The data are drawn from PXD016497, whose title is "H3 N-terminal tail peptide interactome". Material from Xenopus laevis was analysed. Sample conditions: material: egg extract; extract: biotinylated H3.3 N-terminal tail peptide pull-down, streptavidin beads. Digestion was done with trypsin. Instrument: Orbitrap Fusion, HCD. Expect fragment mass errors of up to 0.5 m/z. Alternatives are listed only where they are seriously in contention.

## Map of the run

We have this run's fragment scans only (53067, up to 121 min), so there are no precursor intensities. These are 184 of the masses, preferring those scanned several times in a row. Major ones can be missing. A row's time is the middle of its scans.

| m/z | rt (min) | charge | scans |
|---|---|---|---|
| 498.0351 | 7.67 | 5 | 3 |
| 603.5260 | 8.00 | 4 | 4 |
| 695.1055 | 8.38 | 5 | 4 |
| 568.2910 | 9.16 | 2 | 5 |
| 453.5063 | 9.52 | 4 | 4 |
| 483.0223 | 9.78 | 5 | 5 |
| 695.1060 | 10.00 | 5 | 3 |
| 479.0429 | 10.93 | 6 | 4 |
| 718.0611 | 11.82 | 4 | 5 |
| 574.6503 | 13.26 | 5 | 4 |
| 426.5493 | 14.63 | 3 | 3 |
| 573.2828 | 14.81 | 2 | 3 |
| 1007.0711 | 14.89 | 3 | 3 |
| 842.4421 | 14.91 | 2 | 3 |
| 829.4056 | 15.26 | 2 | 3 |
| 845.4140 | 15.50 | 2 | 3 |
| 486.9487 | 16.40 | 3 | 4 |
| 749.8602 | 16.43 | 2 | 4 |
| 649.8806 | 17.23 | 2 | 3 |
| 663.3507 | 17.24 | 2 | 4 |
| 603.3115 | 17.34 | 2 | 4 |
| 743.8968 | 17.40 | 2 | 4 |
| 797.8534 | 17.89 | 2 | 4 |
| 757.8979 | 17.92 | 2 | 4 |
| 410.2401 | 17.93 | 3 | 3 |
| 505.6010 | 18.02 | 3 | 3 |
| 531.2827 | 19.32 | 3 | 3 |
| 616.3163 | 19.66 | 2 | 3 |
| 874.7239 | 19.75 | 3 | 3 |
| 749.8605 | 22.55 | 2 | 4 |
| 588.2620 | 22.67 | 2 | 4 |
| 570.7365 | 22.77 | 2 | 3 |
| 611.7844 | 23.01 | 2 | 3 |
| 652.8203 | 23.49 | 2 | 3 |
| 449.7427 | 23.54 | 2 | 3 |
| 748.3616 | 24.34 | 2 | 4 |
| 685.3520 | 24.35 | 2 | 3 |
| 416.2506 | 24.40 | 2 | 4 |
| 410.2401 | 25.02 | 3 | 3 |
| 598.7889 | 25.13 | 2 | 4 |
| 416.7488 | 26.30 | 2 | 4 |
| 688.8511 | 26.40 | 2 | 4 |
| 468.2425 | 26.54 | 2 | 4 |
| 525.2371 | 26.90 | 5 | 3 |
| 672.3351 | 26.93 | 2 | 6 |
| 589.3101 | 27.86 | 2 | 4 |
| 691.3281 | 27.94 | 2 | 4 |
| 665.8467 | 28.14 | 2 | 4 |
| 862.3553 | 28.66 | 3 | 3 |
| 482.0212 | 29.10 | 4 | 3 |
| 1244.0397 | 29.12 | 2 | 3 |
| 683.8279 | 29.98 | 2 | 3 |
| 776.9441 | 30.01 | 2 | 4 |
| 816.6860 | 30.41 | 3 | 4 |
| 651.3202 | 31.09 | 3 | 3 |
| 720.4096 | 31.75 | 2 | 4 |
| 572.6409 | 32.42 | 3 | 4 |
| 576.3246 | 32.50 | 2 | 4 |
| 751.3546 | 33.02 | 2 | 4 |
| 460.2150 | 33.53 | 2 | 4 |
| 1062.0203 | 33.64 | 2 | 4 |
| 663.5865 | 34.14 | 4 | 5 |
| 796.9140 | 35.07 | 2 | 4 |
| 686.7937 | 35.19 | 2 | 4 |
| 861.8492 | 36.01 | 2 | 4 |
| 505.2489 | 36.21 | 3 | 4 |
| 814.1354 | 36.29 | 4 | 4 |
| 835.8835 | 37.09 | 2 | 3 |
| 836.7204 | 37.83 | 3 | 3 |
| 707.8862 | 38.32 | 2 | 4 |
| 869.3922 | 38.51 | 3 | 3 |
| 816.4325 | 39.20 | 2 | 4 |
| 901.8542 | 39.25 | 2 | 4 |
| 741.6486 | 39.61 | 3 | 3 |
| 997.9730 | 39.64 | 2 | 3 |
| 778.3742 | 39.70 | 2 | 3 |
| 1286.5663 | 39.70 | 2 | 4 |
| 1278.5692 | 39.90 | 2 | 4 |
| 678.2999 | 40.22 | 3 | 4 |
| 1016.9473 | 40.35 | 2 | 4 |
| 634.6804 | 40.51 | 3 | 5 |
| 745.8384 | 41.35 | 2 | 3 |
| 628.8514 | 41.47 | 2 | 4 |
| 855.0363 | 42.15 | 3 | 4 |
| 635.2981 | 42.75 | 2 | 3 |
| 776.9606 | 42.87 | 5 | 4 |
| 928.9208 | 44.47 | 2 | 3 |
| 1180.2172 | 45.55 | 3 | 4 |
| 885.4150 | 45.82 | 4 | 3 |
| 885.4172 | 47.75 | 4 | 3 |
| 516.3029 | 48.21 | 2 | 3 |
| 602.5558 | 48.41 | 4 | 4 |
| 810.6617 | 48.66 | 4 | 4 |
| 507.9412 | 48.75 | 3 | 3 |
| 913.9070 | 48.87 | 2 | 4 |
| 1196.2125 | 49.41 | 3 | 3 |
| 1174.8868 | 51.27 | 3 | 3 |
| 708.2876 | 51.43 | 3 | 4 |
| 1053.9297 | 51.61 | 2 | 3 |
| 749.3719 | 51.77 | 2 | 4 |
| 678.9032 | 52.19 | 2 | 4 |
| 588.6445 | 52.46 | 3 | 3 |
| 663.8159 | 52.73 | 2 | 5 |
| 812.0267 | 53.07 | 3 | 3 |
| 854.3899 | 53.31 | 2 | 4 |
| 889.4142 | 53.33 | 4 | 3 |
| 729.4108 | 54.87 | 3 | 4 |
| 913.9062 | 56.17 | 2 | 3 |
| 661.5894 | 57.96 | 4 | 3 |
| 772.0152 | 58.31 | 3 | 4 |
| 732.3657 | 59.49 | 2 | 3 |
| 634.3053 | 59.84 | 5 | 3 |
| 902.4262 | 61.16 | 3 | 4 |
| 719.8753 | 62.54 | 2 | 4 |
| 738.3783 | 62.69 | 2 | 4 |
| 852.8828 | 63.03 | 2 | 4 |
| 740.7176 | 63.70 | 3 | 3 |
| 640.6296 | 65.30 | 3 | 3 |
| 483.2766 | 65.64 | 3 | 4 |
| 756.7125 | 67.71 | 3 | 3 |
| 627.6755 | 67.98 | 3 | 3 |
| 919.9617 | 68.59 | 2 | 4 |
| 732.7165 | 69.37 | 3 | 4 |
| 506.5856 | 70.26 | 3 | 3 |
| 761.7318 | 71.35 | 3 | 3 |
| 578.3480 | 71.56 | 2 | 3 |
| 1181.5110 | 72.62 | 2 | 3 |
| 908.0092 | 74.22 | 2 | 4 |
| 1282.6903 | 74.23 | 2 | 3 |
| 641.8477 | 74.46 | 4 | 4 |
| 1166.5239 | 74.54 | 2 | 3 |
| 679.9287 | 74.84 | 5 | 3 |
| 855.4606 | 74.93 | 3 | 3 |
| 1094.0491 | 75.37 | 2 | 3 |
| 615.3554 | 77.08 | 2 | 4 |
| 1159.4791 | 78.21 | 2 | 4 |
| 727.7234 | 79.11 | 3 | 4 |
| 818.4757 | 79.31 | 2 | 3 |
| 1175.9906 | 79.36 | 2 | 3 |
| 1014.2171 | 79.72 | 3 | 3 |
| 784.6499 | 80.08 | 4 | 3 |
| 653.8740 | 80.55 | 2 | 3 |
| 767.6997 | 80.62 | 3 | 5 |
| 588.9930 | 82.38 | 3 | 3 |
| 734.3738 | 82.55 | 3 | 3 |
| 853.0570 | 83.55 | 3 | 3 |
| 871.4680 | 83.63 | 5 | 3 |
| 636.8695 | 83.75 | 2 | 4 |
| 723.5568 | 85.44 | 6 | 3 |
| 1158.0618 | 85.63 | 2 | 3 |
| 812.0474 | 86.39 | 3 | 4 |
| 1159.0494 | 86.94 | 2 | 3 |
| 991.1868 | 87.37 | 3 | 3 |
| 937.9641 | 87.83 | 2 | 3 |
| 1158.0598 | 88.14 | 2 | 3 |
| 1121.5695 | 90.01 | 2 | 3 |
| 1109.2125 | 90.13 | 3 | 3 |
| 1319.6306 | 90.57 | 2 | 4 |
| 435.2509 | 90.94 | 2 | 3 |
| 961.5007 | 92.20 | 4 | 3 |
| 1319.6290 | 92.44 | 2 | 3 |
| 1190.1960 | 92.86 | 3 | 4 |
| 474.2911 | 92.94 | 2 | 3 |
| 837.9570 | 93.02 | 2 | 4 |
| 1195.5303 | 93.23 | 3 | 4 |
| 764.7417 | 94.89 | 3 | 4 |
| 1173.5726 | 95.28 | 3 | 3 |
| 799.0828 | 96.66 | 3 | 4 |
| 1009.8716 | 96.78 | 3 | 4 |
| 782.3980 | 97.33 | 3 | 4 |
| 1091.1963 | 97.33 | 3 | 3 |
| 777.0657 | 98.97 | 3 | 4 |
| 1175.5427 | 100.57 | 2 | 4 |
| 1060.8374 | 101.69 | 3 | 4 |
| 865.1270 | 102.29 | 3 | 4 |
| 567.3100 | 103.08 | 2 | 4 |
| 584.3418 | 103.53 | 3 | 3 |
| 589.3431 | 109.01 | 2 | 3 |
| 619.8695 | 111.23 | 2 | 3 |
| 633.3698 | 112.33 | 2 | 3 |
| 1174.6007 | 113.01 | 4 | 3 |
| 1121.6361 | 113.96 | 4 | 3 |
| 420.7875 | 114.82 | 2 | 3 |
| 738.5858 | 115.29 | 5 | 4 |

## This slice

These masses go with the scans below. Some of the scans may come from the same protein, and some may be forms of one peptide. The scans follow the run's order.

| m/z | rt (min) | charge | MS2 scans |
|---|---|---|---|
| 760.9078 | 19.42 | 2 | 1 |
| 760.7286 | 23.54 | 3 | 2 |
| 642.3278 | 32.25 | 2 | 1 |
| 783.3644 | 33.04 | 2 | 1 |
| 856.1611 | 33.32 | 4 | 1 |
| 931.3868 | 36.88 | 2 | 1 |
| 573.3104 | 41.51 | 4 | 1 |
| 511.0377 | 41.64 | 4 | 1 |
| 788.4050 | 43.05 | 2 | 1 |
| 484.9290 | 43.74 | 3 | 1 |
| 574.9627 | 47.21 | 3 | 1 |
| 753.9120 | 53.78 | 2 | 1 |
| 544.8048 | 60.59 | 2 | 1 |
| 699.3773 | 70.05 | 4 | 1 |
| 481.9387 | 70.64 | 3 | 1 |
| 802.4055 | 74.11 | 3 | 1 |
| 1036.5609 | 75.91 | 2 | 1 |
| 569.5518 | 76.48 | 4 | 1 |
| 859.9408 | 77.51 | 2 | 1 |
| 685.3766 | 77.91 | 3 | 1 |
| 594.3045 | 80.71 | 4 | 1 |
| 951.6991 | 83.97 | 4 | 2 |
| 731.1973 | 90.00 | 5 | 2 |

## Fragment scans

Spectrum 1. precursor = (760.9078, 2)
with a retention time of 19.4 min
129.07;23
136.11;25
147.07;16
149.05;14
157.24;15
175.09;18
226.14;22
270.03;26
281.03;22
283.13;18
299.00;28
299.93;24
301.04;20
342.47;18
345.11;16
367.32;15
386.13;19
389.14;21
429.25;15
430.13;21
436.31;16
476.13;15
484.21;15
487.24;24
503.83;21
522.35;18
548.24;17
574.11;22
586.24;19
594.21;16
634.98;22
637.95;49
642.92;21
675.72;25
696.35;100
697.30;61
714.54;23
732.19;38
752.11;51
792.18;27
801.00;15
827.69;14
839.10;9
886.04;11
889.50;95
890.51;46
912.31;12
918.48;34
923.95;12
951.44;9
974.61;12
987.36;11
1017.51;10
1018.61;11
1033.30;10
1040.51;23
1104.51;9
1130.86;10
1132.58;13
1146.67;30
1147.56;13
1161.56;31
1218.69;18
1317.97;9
Fragment annotation: y1 = 175.09, y3 = 436.31, y8 = 889.50, y9 = 1017.51, y10 = 1132.58, b4 = 389.14, y1-H2O = 157.24, b3-H2O = 270.03, a5 = 476.13, p-H2O 2+ = 752.11, y8 M+1 = 890.51
Possible identities:
1. VSTTDKPGVTVNFR: fairly confident
From: Eukaryotic Translation initiation factor 4 gamma 1 isoform X1 (eif4g1.L, A0A8J0V8H5)

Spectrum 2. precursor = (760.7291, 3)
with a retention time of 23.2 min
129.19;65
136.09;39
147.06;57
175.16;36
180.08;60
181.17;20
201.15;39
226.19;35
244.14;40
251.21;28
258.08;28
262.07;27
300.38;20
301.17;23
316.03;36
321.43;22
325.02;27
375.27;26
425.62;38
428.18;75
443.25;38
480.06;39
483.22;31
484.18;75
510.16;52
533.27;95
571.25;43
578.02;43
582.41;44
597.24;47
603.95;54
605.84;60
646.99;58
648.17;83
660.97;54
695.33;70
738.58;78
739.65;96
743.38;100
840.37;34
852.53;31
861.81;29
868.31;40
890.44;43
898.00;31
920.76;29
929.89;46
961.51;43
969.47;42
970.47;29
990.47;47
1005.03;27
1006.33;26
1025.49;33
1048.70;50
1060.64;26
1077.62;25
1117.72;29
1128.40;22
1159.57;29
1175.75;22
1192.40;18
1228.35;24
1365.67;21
Fragment annotation: y1 = 147.06, y6 = 582.41, y10 = 1025.49, y17 2+ = 861.81, y19 2+ = 961.51, y20 2+ = 1005.03, y21 2+ = 1048.70, y1-H2O = 129.19, a3 = 244.14
Possible identities:
1. IASSEASGPVEVQDKAEPAPAVK: fairly confident
From: E3 ubiquitin-protein ligase RBBP6 (rbbp6.L, A0A1L8EYE3)

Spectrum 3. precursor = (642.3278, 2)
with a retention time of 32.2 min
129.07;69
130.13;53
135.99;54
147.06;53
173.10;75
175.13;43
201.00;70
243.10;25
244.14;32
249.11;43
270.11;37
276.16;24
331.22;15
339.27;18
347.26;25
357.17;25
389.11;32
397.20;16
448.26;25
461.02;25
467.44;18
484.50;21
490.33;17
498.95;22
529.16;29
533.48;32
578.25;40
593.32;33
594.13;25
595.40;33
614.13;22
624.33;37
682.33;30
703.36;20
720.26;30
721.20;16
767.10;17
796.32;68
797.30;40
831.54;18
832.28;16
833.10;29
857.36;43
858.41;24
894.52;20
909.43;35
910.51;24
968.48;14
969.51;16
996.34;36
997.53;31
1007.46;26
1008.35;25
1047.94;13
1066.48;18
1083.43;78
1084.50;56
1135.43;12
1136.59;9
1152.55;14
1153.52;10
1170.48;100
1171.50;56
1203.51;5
Fragment annotation: y1 = 147.06, y2 = 276.16, y4 = 448.26, y5 = 595.40, y6 = 682.33, y7 = 796.32, y8 = 909.43, y9 = 996.34, y9 2+ = 498.95, y10 = 1083.43, y11 = 1170.48, b2 = 201.00, y1-H2O = 129.07, y10-NH3 = 1066.48, y11-H2O = 1152.55, b3-H2O = 270.11, b4-H2O = 357.17, a2 = 173.10, y3 or a4 = 347.26, y7 M+1 = 797.30, y8 M+1 = 910.51, y10 M+1 = 1084.50, y11 M+1 = 1171.50
Possible identities:
1. ISSSLNSFTAEK: confident
From: MGC132396 protein (tbcb.S, Q3KPK1)

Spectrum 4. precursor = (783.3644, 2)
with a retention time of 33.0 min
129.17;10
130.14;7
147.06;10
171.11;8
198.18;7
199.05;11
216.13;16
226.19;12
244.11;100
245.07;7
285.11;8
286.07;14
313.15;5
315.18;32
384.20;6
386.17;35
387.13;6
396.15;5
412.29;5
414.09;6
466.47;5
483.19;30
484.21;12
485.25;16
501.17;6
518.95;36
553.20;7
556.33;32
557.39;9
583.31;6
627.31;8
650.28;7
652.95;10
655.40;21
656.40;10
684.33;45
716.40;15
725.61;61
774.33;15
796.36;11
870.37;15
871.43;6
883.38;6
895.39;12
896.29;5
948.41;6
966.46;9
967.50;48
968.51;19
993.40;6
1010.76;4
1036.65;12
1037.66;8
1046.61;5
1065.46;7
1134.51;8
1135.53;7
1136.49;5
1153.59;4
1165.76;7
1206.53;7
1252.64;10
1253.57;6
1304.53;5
Fragment annotation: y1 = 147.06, y2 = 244.11, y3 = 315.18, y4 = 386.17, y5 = 485.25, y6 = 556.33, y7 = 655.40, y9 = 870.37, y10 = 967.50, y11 = 1134.51, b2 = 216.13, y2-H2O = 226.19, y11-H3PO4 = 1036.65, y11-H3PO4 2+ = 518.95, y12-H3PO4 2+ = 583.31, y13-H3PO4 = 1252.64, b2-H2O = 198.18, b2-NH3 = 199.05, b3-H2O = 285.11, b3-NH3 = 286.07, b4-H2O = 414.09, b5-H3PO4 = 501.17, b9-NH3 = 993.40, b12-H3PO4 = 1153.59, b13-H2O = 1304.53, p-H2O 2+ = 774.33, y4 M+1 = 387.13, y6 M+1 = 557.39, y7 M+1 = 656.40, y9 M+1 = 871.43, y10 M+1 = 968.51, y11-H3PO4 M+1 = 1037.66, y11 M+1 = 1135.53, y13-H3PO4 M+1 = 1253.57
Possible identities:
1. QSSES(+79.97)PSQVAVAAPK: confident
From: a variant or close relative of Eukaryotic Translation initiation factor 4 gamma 1 isoform X1 (eif4g1.L, A0A8J0V8H5)

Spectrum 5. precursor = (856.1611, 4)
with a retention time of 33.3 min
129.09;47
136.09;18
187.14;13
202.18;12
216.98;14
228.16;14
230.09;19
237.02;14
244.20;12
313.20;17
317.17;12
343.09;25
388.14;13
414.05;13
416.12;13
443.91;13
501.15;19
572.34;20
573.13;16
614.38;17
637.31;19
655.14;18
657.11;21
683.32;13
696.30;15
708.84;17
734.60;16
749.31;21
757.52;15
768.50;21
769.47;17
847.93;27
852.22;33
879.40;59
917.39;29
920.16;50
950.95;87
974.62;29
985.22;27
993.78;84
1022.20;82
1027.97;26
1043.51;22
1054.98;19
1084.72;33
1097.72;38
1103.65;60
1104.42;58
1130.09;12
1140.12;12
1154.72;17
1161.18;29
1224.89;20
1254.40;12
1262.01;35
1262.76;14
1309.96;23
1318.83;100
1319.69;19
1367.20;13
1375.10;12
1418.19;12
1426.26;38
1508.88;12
Fragment annotation: y17 2+ = 920.16, y19 2+ = 1022.20, y23 2+ = 1262.01, y24 2+ = 1318.83, y24 3+ = 879.40, y25 2+ = 1375.10, y25 3+ = 917.39, y27 3+ = 974.62, y31 3+ = 1084.72, b3 = 228.16, b4 = 343.09, b6 = 501.15, y1-H2O = 129.09, y6-NH3 = 683.32, a5 = 416.12, y5 or b7 = 572.34, y26 3+ or b28 3+ = 950.95, y18 2+ or y28 3+ = 993.78, y20 2+ or y32 3+ = 1103.65, immonium Y = 136.09
Possible identities:
1. IGGDTGATINSNDYGFGGQKRPLDDGDQPEAKK: confident
From: Far upstream element-binding protein 1 (fubp1.L, Q6IRB9)

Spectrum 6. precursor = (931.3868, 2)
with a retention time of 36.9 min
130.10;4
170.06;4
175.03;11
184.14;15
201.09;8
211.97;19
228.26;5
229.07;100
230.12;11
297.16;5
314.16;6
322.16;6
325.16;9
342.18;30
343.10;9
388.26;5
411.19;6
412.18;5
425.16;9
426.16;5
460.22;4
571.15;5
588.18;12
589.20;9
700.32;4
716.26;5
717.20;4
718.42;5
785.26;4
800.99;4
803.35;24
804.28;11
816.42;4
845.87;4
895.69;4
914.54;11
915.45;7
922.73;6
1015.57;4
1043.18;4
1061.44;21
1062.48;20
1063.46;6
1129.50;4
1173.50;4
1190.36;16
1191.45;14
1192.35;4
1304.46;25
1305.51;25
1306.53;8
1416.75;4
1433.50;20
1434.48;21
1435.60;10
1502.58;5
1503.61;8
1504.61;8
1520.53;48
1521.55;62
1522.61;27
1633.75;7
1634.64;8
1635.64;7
Fragment annotation: y1 = 175.03, y2 = 322.16, y3 = 425.16, y4 = 588.18, y5 = 716.26, y6 = 803.35, y8 = 1061.44, y9 = 1190.36, y10 = 1304.46, y11 = 1433.50, y12 = 1520.53, y13 = 1633.75, b2 = 229.07, b3 = 342.18, y4-NH3 = 571.15, y6-H2O = 785.26, y9-NH3 = 1173.50, y12-H2O = 1502.58, y12-NH3 = 1503.61, b2-NH3 = 211.97, b3-NH3 = 325.16, b4-H2O = 411.19, b10-NH3 = 1129.50, a2 = 201.09, a3 = 314.16, y6 M+1 = 804.28, y9 M+1 = 1191.45, y10 M+1 = 1305.51, y11 M+1 = 1434.48, y12-NH3 M+1 = 1504.61, y13 M+1 = 1634.64
Possible identities:
1. NNISENEEESQYCFR: confident
From: Intracellular hyaluronan-binding protein 4.S (habp4.S, Q6NRY1)

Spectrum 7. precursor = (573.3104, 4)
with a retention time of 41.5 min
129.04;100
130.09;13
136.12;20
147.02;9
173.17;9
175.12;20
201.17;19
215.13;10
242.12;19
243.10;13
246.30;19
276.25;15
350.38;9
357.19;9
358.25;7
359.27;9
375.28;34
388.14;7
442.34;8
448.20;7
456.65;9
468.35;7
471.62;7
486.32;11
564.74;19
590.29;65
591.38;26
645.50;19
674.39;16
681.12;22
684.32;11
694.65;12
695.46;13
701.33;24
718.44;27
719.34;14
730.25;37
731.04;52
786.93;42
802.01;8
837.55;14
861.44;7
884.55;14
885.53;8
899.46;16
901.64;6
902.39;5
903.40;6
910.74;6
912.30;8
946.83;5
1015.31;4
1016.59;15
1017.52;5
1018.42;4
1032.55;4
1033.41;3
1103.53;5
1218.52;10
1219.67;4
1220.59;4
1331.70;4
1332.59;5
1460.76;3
Fragment annotation: y1 = 175.12, y2 = 276.25, y3 = 375.28, y5 = 590.29, y6 = 718.44, y15 3+ = 564.74, b2 = 242.12, b3 = 357.19, b13 2+ = 730.25, b14 2+ = 786.93, y4-NH3 = 486.32, y8-H2O = 884.55, y14-H2O 2+ = 802.01, y15-H2O 2+ = 837.55, a4 = 442.34, b11 2+ or y17 3+ = 645.50, y6-NH3 or y12-H2O 2+ = 701.33, y5 M+1 = 591.38, y6 M+1 = 719.34
Possible identities:
1. IKDLEASNDRFVALQSQVTR: confident
From: Nucleoprotein TPR (XELAEV_18025631mg, A0A974D021)

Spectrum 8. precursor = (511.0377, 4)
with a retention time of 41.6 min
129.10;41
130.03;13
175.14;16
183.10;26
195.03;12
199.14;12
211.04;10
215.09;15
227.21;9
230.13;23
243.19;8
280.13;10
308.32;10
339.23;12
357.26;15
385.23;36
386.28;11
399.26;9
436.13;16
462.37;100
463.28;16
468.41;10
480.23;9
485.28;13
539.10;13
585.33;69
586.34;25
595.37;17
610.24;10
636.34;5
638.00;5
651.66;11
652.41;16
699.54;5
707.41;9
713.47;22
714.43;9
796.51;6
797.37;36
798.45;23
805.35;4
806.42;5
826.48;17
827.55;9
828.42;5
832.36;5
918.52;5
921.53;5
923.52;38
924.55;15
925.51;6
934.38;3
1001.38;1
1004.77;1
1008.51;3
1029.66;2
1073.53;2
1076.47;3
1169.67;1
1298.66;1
Fragment annotation: no ion series assigned
Possible identities: no peptide assigned

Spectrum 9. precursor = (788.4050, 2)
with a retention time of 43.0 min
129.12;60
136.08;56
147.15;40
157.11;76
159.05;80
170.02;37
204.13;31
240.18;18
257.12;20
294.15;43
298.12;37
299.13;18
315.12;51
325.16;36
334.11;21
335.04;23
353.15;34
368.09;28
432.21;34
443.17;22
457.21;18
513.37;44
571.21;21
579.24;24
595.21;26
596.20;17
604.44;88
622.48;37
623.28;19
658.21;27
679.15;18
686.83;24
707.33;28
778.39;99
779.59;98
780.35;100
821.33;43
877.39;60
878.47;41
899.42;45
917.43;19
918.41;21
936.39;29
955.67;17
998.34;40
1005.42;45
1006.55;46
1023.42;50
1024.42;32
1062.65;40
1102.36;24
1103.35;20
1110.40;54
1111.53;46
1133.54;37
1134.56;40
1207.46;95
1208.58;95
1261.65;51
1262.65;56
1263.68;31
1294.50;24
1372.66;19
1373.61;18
Fragment annotation: y4 = 432.21, y5 = 579.24, y6 = 707.33, y7 = 778.39, y8 = 877.39, y9 = 1005.42, y10 = 1133.54, y11 = 1261.65, b2 = 315.12, b3 = 443.17, b4 = 571.21, y1-H2O = 157.11, y2-NH3 = 257.12, y12-NH3 = 1372.66, b2-NH3 = 298.12, y8 M+1 = 878.47, y12-NH3 M+1 = 1373.61
Possible identities:
1. WQQQQVAQFSAVR: confident
From: Gem-associated protein 2 (gemin2, O42260)

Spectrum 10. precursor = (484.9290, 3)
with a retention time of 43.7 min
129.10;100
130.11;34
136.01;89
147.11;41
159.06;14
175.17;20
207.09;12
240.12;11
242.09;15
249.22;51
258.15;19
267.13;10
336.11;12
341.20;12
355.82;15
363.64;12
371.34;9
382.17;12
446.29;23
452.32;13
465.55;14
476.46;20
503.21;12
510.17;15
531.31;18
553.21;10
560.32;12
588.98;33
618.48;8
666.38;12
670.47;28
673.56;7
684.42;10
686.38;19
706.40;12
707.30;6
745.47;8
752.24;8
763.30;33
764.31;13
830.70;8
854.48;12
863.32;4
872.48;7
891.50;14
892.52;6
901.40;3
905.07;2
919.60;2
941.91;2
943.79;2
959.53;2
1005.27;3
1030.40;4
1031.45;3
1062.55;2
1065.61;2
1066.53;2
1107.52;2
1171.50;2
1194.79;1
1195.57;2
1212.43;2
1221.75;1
Fragment annotation: y1 = 147.11, y4 = 510.17, y6 = 706.40, y7 = 763.30, y7 2+ = 382.17, y8 = 891.50, y8 2+ = 446.29, y9 2+ = 503.21, y10 2+ = 531.31, y11 2+ = 588.98, y12 2+ = 670.47, b10 = 1030.40, y1-H2O = 129.10, y2-H2O = 258.15, a2 = 249.22, immonium Y = 136.01, y6 M+1 = 707.30, y7 M+1 = 764.31, y8 M+1 = 892.52, b10 M+1 = 1031.45
Possible identities:
1. LYDGLKGPVSFEK: confident
From: Hyaluronan-mediated motility receptor (RHAMM) L homeolog (hmmr.L, Q6DD84)

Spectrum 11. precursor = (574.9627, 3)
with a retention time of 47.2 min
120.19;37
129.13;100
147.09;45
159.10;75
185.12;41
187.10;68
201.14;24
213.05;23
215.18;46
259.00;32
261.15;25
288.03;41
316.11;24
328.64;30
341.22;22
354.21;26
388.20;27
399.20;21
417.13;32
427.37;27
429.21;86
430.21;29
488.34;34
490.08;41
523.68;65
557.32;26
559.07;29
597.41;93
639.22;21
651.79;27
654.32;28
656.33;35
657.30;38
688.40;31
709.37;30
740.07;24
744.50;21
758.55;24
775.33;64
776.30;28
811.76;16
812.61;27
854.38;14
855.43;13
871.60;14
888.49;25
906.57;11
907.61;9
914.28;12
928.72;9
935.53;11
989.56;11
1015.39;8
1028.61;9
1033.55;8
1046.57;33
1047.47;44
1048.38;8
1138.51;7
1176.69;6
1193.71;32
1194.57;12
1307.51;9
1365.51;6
Fragment annotation: y1 = 147.09, y4 = 429.21, y4 2+ = 215.18, y5 = 557.32, y6 = 688.40, y7 = 775.33, y7 2+ = 388.20, y8 = 888.49, y9 = 989.56, y10 = 1046.57, y10 2+ = 523.68, y11 = 1193.71, y11 2+ = 597.41, y12 2+ = 654.32, y15 2+ = 811.76, b2 = 159.10, b3 = 288.03, b4 = 417.13, y1-H2O = 129.13, y2-NH3 = 201.14, y11-NH3 = 1176.69, b14-H2O 2+ = 744.50, a11 = 1138.51, immonium F = 120.19, y4 M+1 = 430.21, y7 M+1 = 776.30, y11 M+1 = 1194.57
Possible identities:
1. TGEEIFGTISMKPNAK: confident
From: Protein arginine N-methyltransferase 1-B (prmt1-b, Q6VRB0)

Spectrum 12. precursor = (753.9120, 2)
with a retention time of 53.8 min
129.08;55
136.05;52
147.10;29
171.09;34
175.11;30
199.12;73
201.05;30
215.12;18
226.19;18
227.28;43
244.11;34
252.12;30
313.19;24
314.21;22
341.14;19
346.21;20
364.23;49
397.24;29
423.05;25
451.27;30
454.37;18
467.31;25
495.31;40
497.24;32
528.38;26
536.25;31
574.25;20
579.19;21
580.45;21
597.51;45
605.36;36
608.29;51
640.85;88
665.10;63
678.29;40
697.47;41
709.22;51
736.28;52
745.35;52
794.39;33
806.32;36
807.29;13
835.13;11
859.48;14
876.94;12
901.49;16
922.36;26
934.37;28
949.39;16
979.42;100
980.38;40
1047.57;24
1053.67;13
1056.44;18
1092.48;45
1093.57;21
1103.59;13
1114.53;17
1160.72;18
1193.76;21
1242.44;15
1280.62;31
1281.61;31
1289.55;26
Fragment annotation: y1 = 175.11, y3 = 451.27, y6 = 794.39, y7 = 922.36, y8 = 979.42, y9 = 1092.48, y10 2+ = 597.51, y11 = 1280.62, y11 2+ = 640.85, y12 2+ = 697.47, b2 = 227.28, b3 = 314.21, b5 = 528.38, b10 = 1056.44, b4-H2O = 397.24, a2 = 199.12, p-H2O 2+ = 745.35, y8 M+1 = 980.38, y9 M+1 = 1093.57, y11 M+1 = 1281.61
Possible identities:
1. LLSTIGKDLDFER: confident
From: Eukaryotic Translation initiation factor 4 gamma 1 isoform X1 (eif4g1.L, A0A8J0V8H5)

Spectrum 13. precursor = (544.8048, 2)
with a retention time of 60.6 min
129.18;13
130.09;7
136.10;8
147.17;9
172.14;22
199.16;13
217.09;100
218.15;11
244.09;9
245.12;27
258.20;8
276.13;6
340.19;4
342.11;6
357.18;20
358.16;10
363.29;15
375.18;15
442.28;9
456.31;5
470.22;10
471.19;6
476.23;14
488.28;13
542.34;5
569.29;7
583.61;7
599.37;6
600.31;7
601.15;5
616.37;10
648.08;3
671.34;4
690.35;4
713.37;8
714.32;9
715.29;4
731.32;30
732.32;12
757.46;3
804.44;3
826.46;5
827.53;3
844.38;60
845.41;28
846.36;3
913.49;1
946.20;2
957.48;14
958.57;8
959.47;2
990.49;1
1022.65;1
Fragment annotation: y1 = 147.17, y2 = 276.13, y3 = 375.18, y4 = 488.28, y5 = 616.37, y6 = 731.32, y7 = 844.38, y8 = 957.48, b2 = 245.12, b6 = 714.32, y2-H2O = 258.20, y5-NH3 = 599.37, y6-H2O = 713.37, y7-H2O = 826.46, b3-H2O = 340.19, a2 = 217.09, y3-H2O or y6-H2O 2+ = 357.18, y4-H2O or y8-H2O 2+ = 470.22, b6 M+1 = 715.29, y6 M+1 = 732.32, y7-H2O M+1 = 827.53, y7 M+1 = 845.41, y8 M+1 = 958.57
Possible identities:
1. MLLDQIVEK: confident
From: Far upstream element-binding protein 1 (fubp1.L, Q6IRB9)

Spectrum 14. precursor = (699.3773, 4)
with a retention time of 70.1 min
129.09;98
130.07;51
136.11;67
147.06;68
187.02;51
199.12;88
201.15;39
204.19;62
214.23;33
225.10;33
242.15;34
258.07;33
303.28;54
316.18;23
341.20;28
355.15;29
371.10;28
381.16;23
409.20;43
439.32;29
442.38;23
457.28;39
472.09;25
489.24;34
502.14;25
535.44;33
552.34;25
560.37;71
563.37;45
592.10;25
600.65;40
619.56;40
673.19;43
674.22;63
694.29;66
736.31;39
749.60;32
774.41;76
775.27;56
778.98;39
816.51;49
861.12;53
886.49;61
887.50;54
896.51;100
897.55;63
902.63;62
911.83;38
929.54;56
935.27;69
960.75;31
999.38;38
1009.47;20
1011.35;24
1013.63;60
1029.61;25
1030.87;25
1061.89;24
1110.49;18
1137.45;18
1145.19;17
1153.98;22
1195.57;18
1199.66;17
Fragment annotation: y1 = 147.06, y2 = 204.19, y3 = 303.28, y4 = 489.24, y5 = 560.37, y6 = 673.19, y7 = 774.41, y8 = 902.63, b4 = 409.20, b7 = 674.22, b9 = 886.49, b10 = 999.38, b12 = 1199.66, b12 2+ = 600.65, b17 2+ = 861.12, b18 2+ = 896.51, b20 2+ = 1011.35, b21 2+ = 1061.89, b23 2+ = 1153.98, y1-H2O = 129.09, a4 = 381.16
Possible identities:
1. AAEHPPALVILSHTPEGATQTIAWVGK: confident
From: Aminopeptidase like 1 S homeolog (npepl1.S, Q52KT0)

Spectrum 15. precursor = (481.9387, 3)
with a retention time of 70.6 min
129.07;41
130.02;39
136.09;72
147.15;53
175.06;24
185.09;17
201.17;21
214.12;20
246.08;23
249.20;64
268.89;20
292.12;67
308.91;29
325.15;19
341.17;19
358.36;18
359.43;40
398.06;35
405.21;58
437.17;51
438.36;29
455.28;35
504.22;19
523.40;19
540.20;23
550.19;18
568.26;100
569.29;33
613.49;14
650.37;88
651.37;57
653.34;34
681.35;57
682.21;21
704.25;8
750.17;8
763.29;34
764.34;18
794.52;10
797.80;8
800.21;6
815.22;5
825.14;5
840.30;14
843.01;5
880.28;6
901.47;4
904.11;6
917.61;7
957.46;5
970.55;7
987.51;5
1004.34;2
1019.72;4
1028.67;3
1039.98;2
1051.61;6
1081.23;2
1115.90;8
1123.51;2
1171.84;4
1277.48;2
Fragment annotation: y1 = 147.15, y2 = 246.08, y3 = 359.43, y5 = 650.37, y6 = 763.29, b4 = 455.28, b5 = 568.26, b6 = 681.35, b7 = 794.52, b8 = 957.46, y1-H2O = 129.07, b2-H2O = 249.20, b4-H2O = 437.17, b5-H2O = 550.19, a5 = 540.20, b6 2+ or y3-H2O = 341.17, b3 or b7 2+ = 398.06, immonium Y = 136.09, b5 M+1 = 569.29, b6 M+1 = 682.21, y6 M+1 = 764.34
Possible identities:
1. EHMGLLLYQLVK: confident
From: Eukaryotic Translation initiation factor 4 gamma 1 isoform X1 (eif4g1.L, A0A8J0V8H5)

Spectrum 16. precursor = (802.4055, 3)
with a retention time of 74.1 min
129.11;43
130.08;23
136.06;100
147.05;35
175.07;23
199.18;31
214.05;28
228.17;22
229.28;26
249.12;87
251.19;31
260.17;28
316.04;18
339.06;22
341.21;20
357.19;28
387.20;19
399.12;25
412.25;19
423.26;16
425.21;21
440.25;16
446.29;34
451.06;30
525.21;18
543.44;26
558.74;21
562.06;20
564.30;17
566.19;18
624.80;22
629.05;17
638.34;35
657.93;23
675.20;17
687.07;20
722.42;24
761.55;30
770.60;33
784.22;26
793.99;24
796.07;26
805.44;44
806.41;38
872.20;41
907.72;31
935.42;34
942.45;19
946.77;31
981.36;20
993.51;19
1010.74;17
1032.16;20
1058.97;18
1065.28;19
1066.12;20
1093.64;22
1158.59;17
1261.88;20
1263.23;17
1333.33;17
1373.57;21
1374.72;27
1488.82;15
Fragment annotation: y1 = 147.05, y2 = 260.17, y3 = 423.26, y8 = 942.45, y12 = 1373.57, y16 2+ = 872.20, y17 2+ = 907.72, y20 2+ = 1065.28, b12 2+ = 624.80, y1-H2O = 129.11, a2 = 249.12, a5 = 564.30, y7 or b8 = 805.44, immonium Y = 136.06
Possible identities:
1. LYSDLAAALNSESQHPGIDYIK: fairly confident
From: Gem-associated protein 2 (gemin2, O42260)

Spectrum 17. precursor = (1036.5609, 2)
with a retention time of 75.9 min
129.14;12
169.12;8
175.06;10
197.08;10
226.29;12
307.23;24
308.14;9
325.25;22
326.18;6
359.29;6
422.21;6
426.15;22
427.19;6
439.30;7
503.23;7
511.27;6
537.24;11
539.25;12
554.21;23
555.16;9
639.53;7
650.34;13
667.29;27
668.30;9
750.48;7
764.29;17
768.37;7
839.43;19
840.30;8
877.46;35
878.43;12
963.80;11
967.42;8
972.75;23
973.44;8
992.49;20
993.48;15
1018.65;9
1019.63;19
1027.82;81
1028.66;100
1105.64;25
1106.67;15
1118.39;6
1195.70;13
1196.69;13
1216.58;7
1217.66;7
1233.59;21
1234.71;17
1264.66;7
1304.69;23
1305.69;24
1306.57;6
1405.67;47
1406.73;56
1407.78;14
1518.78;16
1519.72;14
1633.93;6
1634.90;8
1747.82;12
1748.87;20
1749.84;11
Fragment annotation: y1 = 175.06, y3 = 359.29, y5 = 503.23, y7 = 764.29, y8 = 877.46, y9 = 992.49, y10 = 1105.64, y11 = 1233.59, y12 = 1304.69, y13 = 1405.67, y14 = 1518.78, y15 = 1633.93, y16 = 1747.82, y18 2+ = 972.75, b2 = 226.29, b3 = 325.25, b4 = 439.30, b5 = 554.21, b6 = 667.29, b7 = 768.37, b8 = 839.43, b9 = 967.42, b11 = 1195.70, y11-NH3 = 1216.58, b3-H2O = 307.23, b4-NH3 = 422.21, b5-NH3 = 537.24, b7-H2O = 750.48, a6 = 639.53, y6 or b6-NH3 = 650.34, p-H2O 2+ = 1027.82, b5 M+1 = 555.16, b6 M+1 = 668.30, b8 M+1 = 840.30, y8 M+1 = 878.43, y9 M+1 = 993.48, y10 M+1 = 1106.67, y11 M+1 = 1234.71, y14 M+1 = 1519.72
Possible identities:
1. KPVNDITAQLDINFGSLAR: confident
From: Intracellular hyaluronan-binding protein 4.S (habp4.S, Q6NRY1)

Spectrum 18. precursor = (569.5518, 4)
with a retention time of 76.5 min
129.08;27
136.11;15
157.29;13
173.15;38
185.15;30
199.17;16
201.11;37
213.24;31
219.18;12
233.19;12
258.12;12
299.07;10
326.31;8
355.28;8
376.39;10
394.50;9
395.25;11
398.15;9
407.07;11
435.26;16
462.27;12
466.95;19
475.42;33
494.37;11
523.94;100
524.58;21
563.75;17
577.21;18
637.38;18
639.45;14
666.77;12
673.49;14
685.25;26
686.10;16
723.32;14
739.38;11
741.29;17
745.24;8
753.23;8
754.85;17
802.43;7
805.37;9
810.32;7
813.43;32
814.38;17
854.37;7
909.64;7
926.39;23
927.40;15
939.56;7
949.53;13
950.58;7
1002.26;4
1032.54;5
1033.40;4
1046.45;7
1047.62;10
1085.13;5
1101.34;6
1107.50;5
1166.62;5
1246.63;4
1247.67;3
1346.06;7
Fragment annotation: y3 2+ = 213.24, y7 = 949.53, y7 2+ = 475.42, y8 = 1046.45, y8 2+ = 523.94, y16 3+ = 673.49, b2 = 258.12, b3 = 355.28, b6 = 741.29, b7 = 854.37, b13 2+ = 805.37, b15 2+ = 926.39, b6-H2O = 723.32, y7 M+1 = 950.58
Possible identities:
1. EKPEQELFIDPPWLQHLR: confident
From: Protein transport protein sec16 (sec16a.L, A0A8J0TIW6)

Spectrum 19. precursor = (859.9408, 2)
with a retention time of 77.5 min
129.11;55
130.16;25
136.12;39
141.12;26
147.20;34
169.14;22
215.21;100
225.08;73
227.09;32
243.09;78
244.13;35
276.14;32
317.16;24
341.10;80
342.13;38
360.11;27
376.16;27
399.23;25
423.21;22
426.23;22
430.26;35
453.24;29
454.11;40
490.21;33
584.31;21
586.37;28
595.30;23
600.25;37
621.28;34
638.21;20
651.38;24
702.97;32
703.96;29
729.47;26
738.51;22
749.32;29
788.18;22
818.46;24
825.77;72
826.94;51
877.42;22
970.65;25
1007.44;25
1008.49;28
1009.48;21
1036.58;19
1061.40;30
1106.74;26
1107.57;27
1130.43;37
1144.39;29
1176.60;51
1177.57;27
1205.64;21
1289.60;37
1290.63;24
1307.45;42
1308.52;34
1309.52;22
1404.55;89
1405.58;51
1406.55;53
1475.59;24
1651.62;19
Fragment annotation: y1 = 147.20, y5 = 490.21, y6 = 621.28, y7 = 749.32, y8 = 877.42, y10 = 1061.40, y11 = 1176.60, y12 = 1289.60, b3 = 317.16, b4 = 430.26, b7 = 729.47, b9 = 970.65, y1-H2O = 129.11, y11 M+1 = 1177.57, y12 M+1 = 1290.63
Possible identities:
1. TSQLLDALQQMSANAK: confident
From: Dynactin subunit 1 (dctn1, Q6PCJ1)

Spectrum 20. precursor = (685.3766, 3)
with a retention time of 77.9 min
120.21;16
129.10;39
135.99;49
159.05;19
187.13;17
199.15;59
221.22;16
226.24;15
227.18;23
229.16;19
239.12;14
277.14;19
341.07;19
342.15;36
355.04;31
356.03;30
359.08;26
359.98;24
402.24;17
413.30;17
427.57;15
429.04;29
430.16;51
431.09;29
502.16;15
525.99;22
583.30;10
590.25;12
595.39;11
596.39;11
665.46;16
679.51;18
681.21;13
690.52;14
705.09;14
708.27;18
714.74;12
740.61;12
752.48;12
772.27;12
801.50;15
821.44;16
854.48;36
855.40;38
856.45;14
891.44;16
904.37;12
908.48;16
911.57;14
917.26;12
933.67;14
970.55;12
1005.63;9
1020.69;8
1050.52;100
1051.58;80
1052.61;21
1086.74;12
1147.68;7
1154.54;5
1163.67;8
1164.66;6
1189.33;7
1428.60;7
Fragment annotation: y7 = 854.48, y9 = 1050.52, y9 2+ = 525.99, y10 = 1163.67, y12 2+ = 714.74, y13 2+ = 772.27, y14 2+ = 821.44, b2 = 227.18, b3 = 342.15, b4 = 413.30, b8 = 891.44, y1-H2O = 129.10, a2 = 199.15, p-H2O 3+ = 679.51, immonium Y = 135.99, y9 M+1 = 1051.58, y10 M+1 = 1164.66
Possible identities:
1. LLDAVDTYIPVPPRELDK: confident
From: Elongation factor Tu (LOC108704215, A0A8J1LYE7)

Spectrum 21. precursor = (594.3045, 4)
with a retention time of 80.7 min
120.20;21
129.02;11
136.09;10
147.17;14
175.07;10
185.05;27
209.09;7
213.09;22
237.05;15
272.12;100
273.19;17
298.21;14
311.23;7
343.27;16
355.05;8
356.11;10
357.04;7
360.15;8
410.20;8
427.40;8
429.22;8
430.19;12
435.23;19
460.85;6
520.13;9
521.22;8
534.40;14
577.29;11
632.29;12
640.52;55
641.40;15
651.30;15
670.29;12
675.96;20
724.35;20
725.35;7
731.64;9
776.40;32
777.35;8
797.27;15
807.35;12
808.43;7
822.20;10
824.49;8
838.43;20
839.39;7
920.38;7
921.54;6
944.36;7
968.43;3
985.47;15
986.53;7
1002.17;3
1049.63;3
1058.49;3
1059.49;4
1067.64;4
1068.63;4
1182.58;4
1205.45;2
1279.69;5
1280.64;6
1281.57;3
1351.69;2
Fragment annotation: y1 = 147.17, y5 = 670.29, y6 = 807.35, y7 = 920.38, y7 2+ = 460.85, y8 = 1067.64, y8 2+ = 534.40, y9 = 1182.58, y10 = 1279.69, y10 2+ = 640.52, y10 3+ = 427.40, y11 2+ = 675.96, y13 2+ = 797.27, b17 3+ = 724.35, y1-H2O = 129.02, y8-H2O = 1049.63, b5-H2O = 651.30, immonium F = 120.20, immonium Y = 136.09, y6 M+1 = 808.43
Possible identities:
1. QYYTLLNQAPDFLHRFYGK: confident
From: Ras GTPase-activating protein-binding protein 1 isoform X1 (g3bp1.S, A0A8J0UMJ8)

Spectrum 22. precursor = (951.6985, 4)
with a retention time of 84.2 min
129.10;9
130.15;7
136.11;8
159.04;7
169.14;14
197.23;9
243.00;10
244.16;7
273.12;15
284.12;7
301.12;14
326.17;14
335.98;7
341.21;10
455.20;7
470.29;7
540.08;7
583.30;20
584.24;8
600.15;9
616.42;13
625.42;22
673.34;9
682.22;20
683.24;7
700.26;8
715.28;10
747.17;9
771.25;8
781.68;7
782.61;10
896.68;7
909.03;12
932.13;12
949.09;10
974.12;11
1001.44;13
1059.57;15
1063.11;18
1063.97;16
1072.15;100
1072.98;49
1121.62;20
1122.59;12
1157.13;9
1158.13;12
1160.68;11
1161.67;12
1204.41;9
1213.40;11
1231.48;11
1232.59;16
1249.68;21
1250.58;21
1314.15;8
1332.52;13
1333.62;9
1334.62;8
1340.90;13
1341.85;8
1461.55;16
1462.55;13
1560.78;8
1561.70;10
Fragment annotation: y3 = 341.21, y4 = 470.29, y6 = 700.26, y7 = 771.25, y9 = 1001.44, y11 = 1231.48, y12 = 1332.52, y13 = 1461.55, y14 = 1560.78, y17 2+ = 974.12, y19 2+ = 1072.15, y19 3+ = 715.28, y20 2+ = 1121.62, y21 2+ = 1157.13, b2 = 301.12, b11 = 1249.68, b11 2+ = 625.42, y1-H2O = 129.10, y19-H2O 2+ = 1063.11, b2-NH3 = 284.12, b5-H2O = 540.08, b11-NH3 = 1232.59, a2 = 273.12, y11 2+ or b11-H2O 2+ = 616.42, y6-H2O or b12 2+ = 682.22, immonium W = 159.04, b11 M+1 = 1250.58, y12 M+1 = 1333.62, y13 M+1 = 1462.55
Possible identities:
1. NWGSIKEAFSEIEAVPVEEQVETTETEATEEHGK: confident
From: Intracellular hyaluronan-binding protein 4.S (habp4.S, Q6NRY1)

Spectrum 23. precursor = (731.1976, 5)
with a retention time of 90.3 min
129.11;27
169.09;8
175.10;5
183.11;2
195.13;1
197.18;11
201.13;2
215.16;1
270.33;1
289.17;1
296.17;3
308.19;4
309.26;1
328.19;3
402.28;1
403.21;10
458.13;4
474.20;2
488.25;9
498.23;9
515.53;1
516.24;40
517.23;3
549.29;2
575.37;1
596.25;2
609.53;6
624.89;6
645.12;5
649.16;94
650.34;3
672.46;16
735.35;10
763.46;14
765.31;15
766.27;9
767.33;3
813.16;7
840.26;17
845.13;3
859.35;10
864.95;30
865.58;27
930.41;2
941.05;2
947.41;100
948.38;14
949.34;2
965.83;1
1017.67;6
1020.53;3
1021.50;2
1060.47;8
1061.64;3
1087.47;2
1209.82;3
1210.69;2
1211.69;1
Fragment annotation: no ion series assigned
Possible identities: no confident match

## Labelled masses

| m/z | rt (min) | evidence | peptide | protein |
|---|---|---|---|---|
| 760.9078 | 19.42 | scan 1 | VSTTDKPGVTVNFR | eif4g1.L |
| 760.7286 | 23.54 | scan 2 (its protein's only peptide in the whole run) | IASSEASGPVEVQDKAEPAPAVK | rbbp6.L (rests on one peptide) |
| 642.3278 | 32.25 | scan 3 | ISSSLNSFTAEK | tbcb.S |
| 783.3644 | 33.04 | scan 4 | QSSES(+79.97)PSQVAVAAPK | a variant or close relative of eif4g1.L |
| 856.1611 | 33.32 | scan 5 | IGGDTGATINSNDYGFGGQKRPLDDGDQPEAKK | fubp1.L |
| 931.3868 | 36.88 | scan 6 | NNISENEEESQYCFR | habp4.S |
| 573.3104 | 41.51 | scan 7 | IKDLEASNDRFVALQSQVTR | Nucleoprotein TPR (A0A974D021) |
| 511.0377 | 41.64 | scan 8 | unknown | - |
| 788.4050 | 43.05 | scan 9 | WQQQQVAQFSAVR | gemin2 |
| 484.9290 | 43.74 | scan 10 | LYDGLKGPVSFEK | hmmr.L |
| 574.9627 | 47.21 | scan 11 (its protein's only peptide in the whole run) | TGEEIFGTISMKPNAK | prmt1-b (rests on one peptide) |
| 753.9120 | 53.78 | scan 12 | LLSTIGKDLDFER | eif4g1.L |
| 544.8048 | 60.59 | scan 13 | MLLDQIVEK | fubp1.L |
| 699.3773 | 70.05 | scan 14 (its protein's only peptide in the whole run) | AAEHPPALVILSHTPEGATQTIAWVGK | npepl1.S (rests on one peptide) |
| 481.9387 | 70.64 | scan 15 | EHMGLLLYQLVK | eif4g1.L |
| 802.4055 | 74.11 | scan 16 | LYSDLAAALNSESQHPGIDYIK | gemin2 |
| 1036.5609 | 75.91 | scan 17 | KPVNDITAQLDINFGSLAR | habp4.S |
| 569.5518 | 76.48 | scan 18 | EKPEQELFIDPPWLQHLR | sec16a.L |
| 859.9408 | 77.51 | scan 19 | TSQLLDALQQMSANAK | dctn1 |
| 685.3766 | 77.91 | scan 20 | LLDAVDTYIPVPPRELDK | Elongation factor Tu (A0A8J1LYE7) |
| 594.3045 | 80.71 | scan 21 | QYYTLLNQAPDFLHRFYGK | g3bp1.S |
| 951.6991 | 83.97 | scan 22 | NWGSIKEAFSEIEAVPVEEQVETTETEATEEHGK | habp4.S |
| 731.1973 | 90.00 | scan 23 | unknown | - |

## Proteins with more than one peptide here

- Scans 1, 4, 12 and 15: 4 peptides of Eukaryotic Translation initiation factor 4 gamma 1 isoform X1 (eif4g1.L, A0A8J0V8H5) or of its close relatives.
- Scans 5 and 13: 2 peptides of Far upstream element-binding protein 1 (fubp1.L, Q6IRB9). These scans cover residues 34-66 and 150-158 of its 653 residues.
- Scans 6, 17 and 22: 3 peptides of Intracellular hyaluronan-binding protein 4.S (habp4.S, Q6NRY1). These scans cover residues 214-247 and 302-335 of its 379 residues.
- Scans 9 and 16: 2 peptides of Gem-associated protein 2 (gemin2, O42260). These scans cover residues 78-90 and 129-150 of its 259 residues.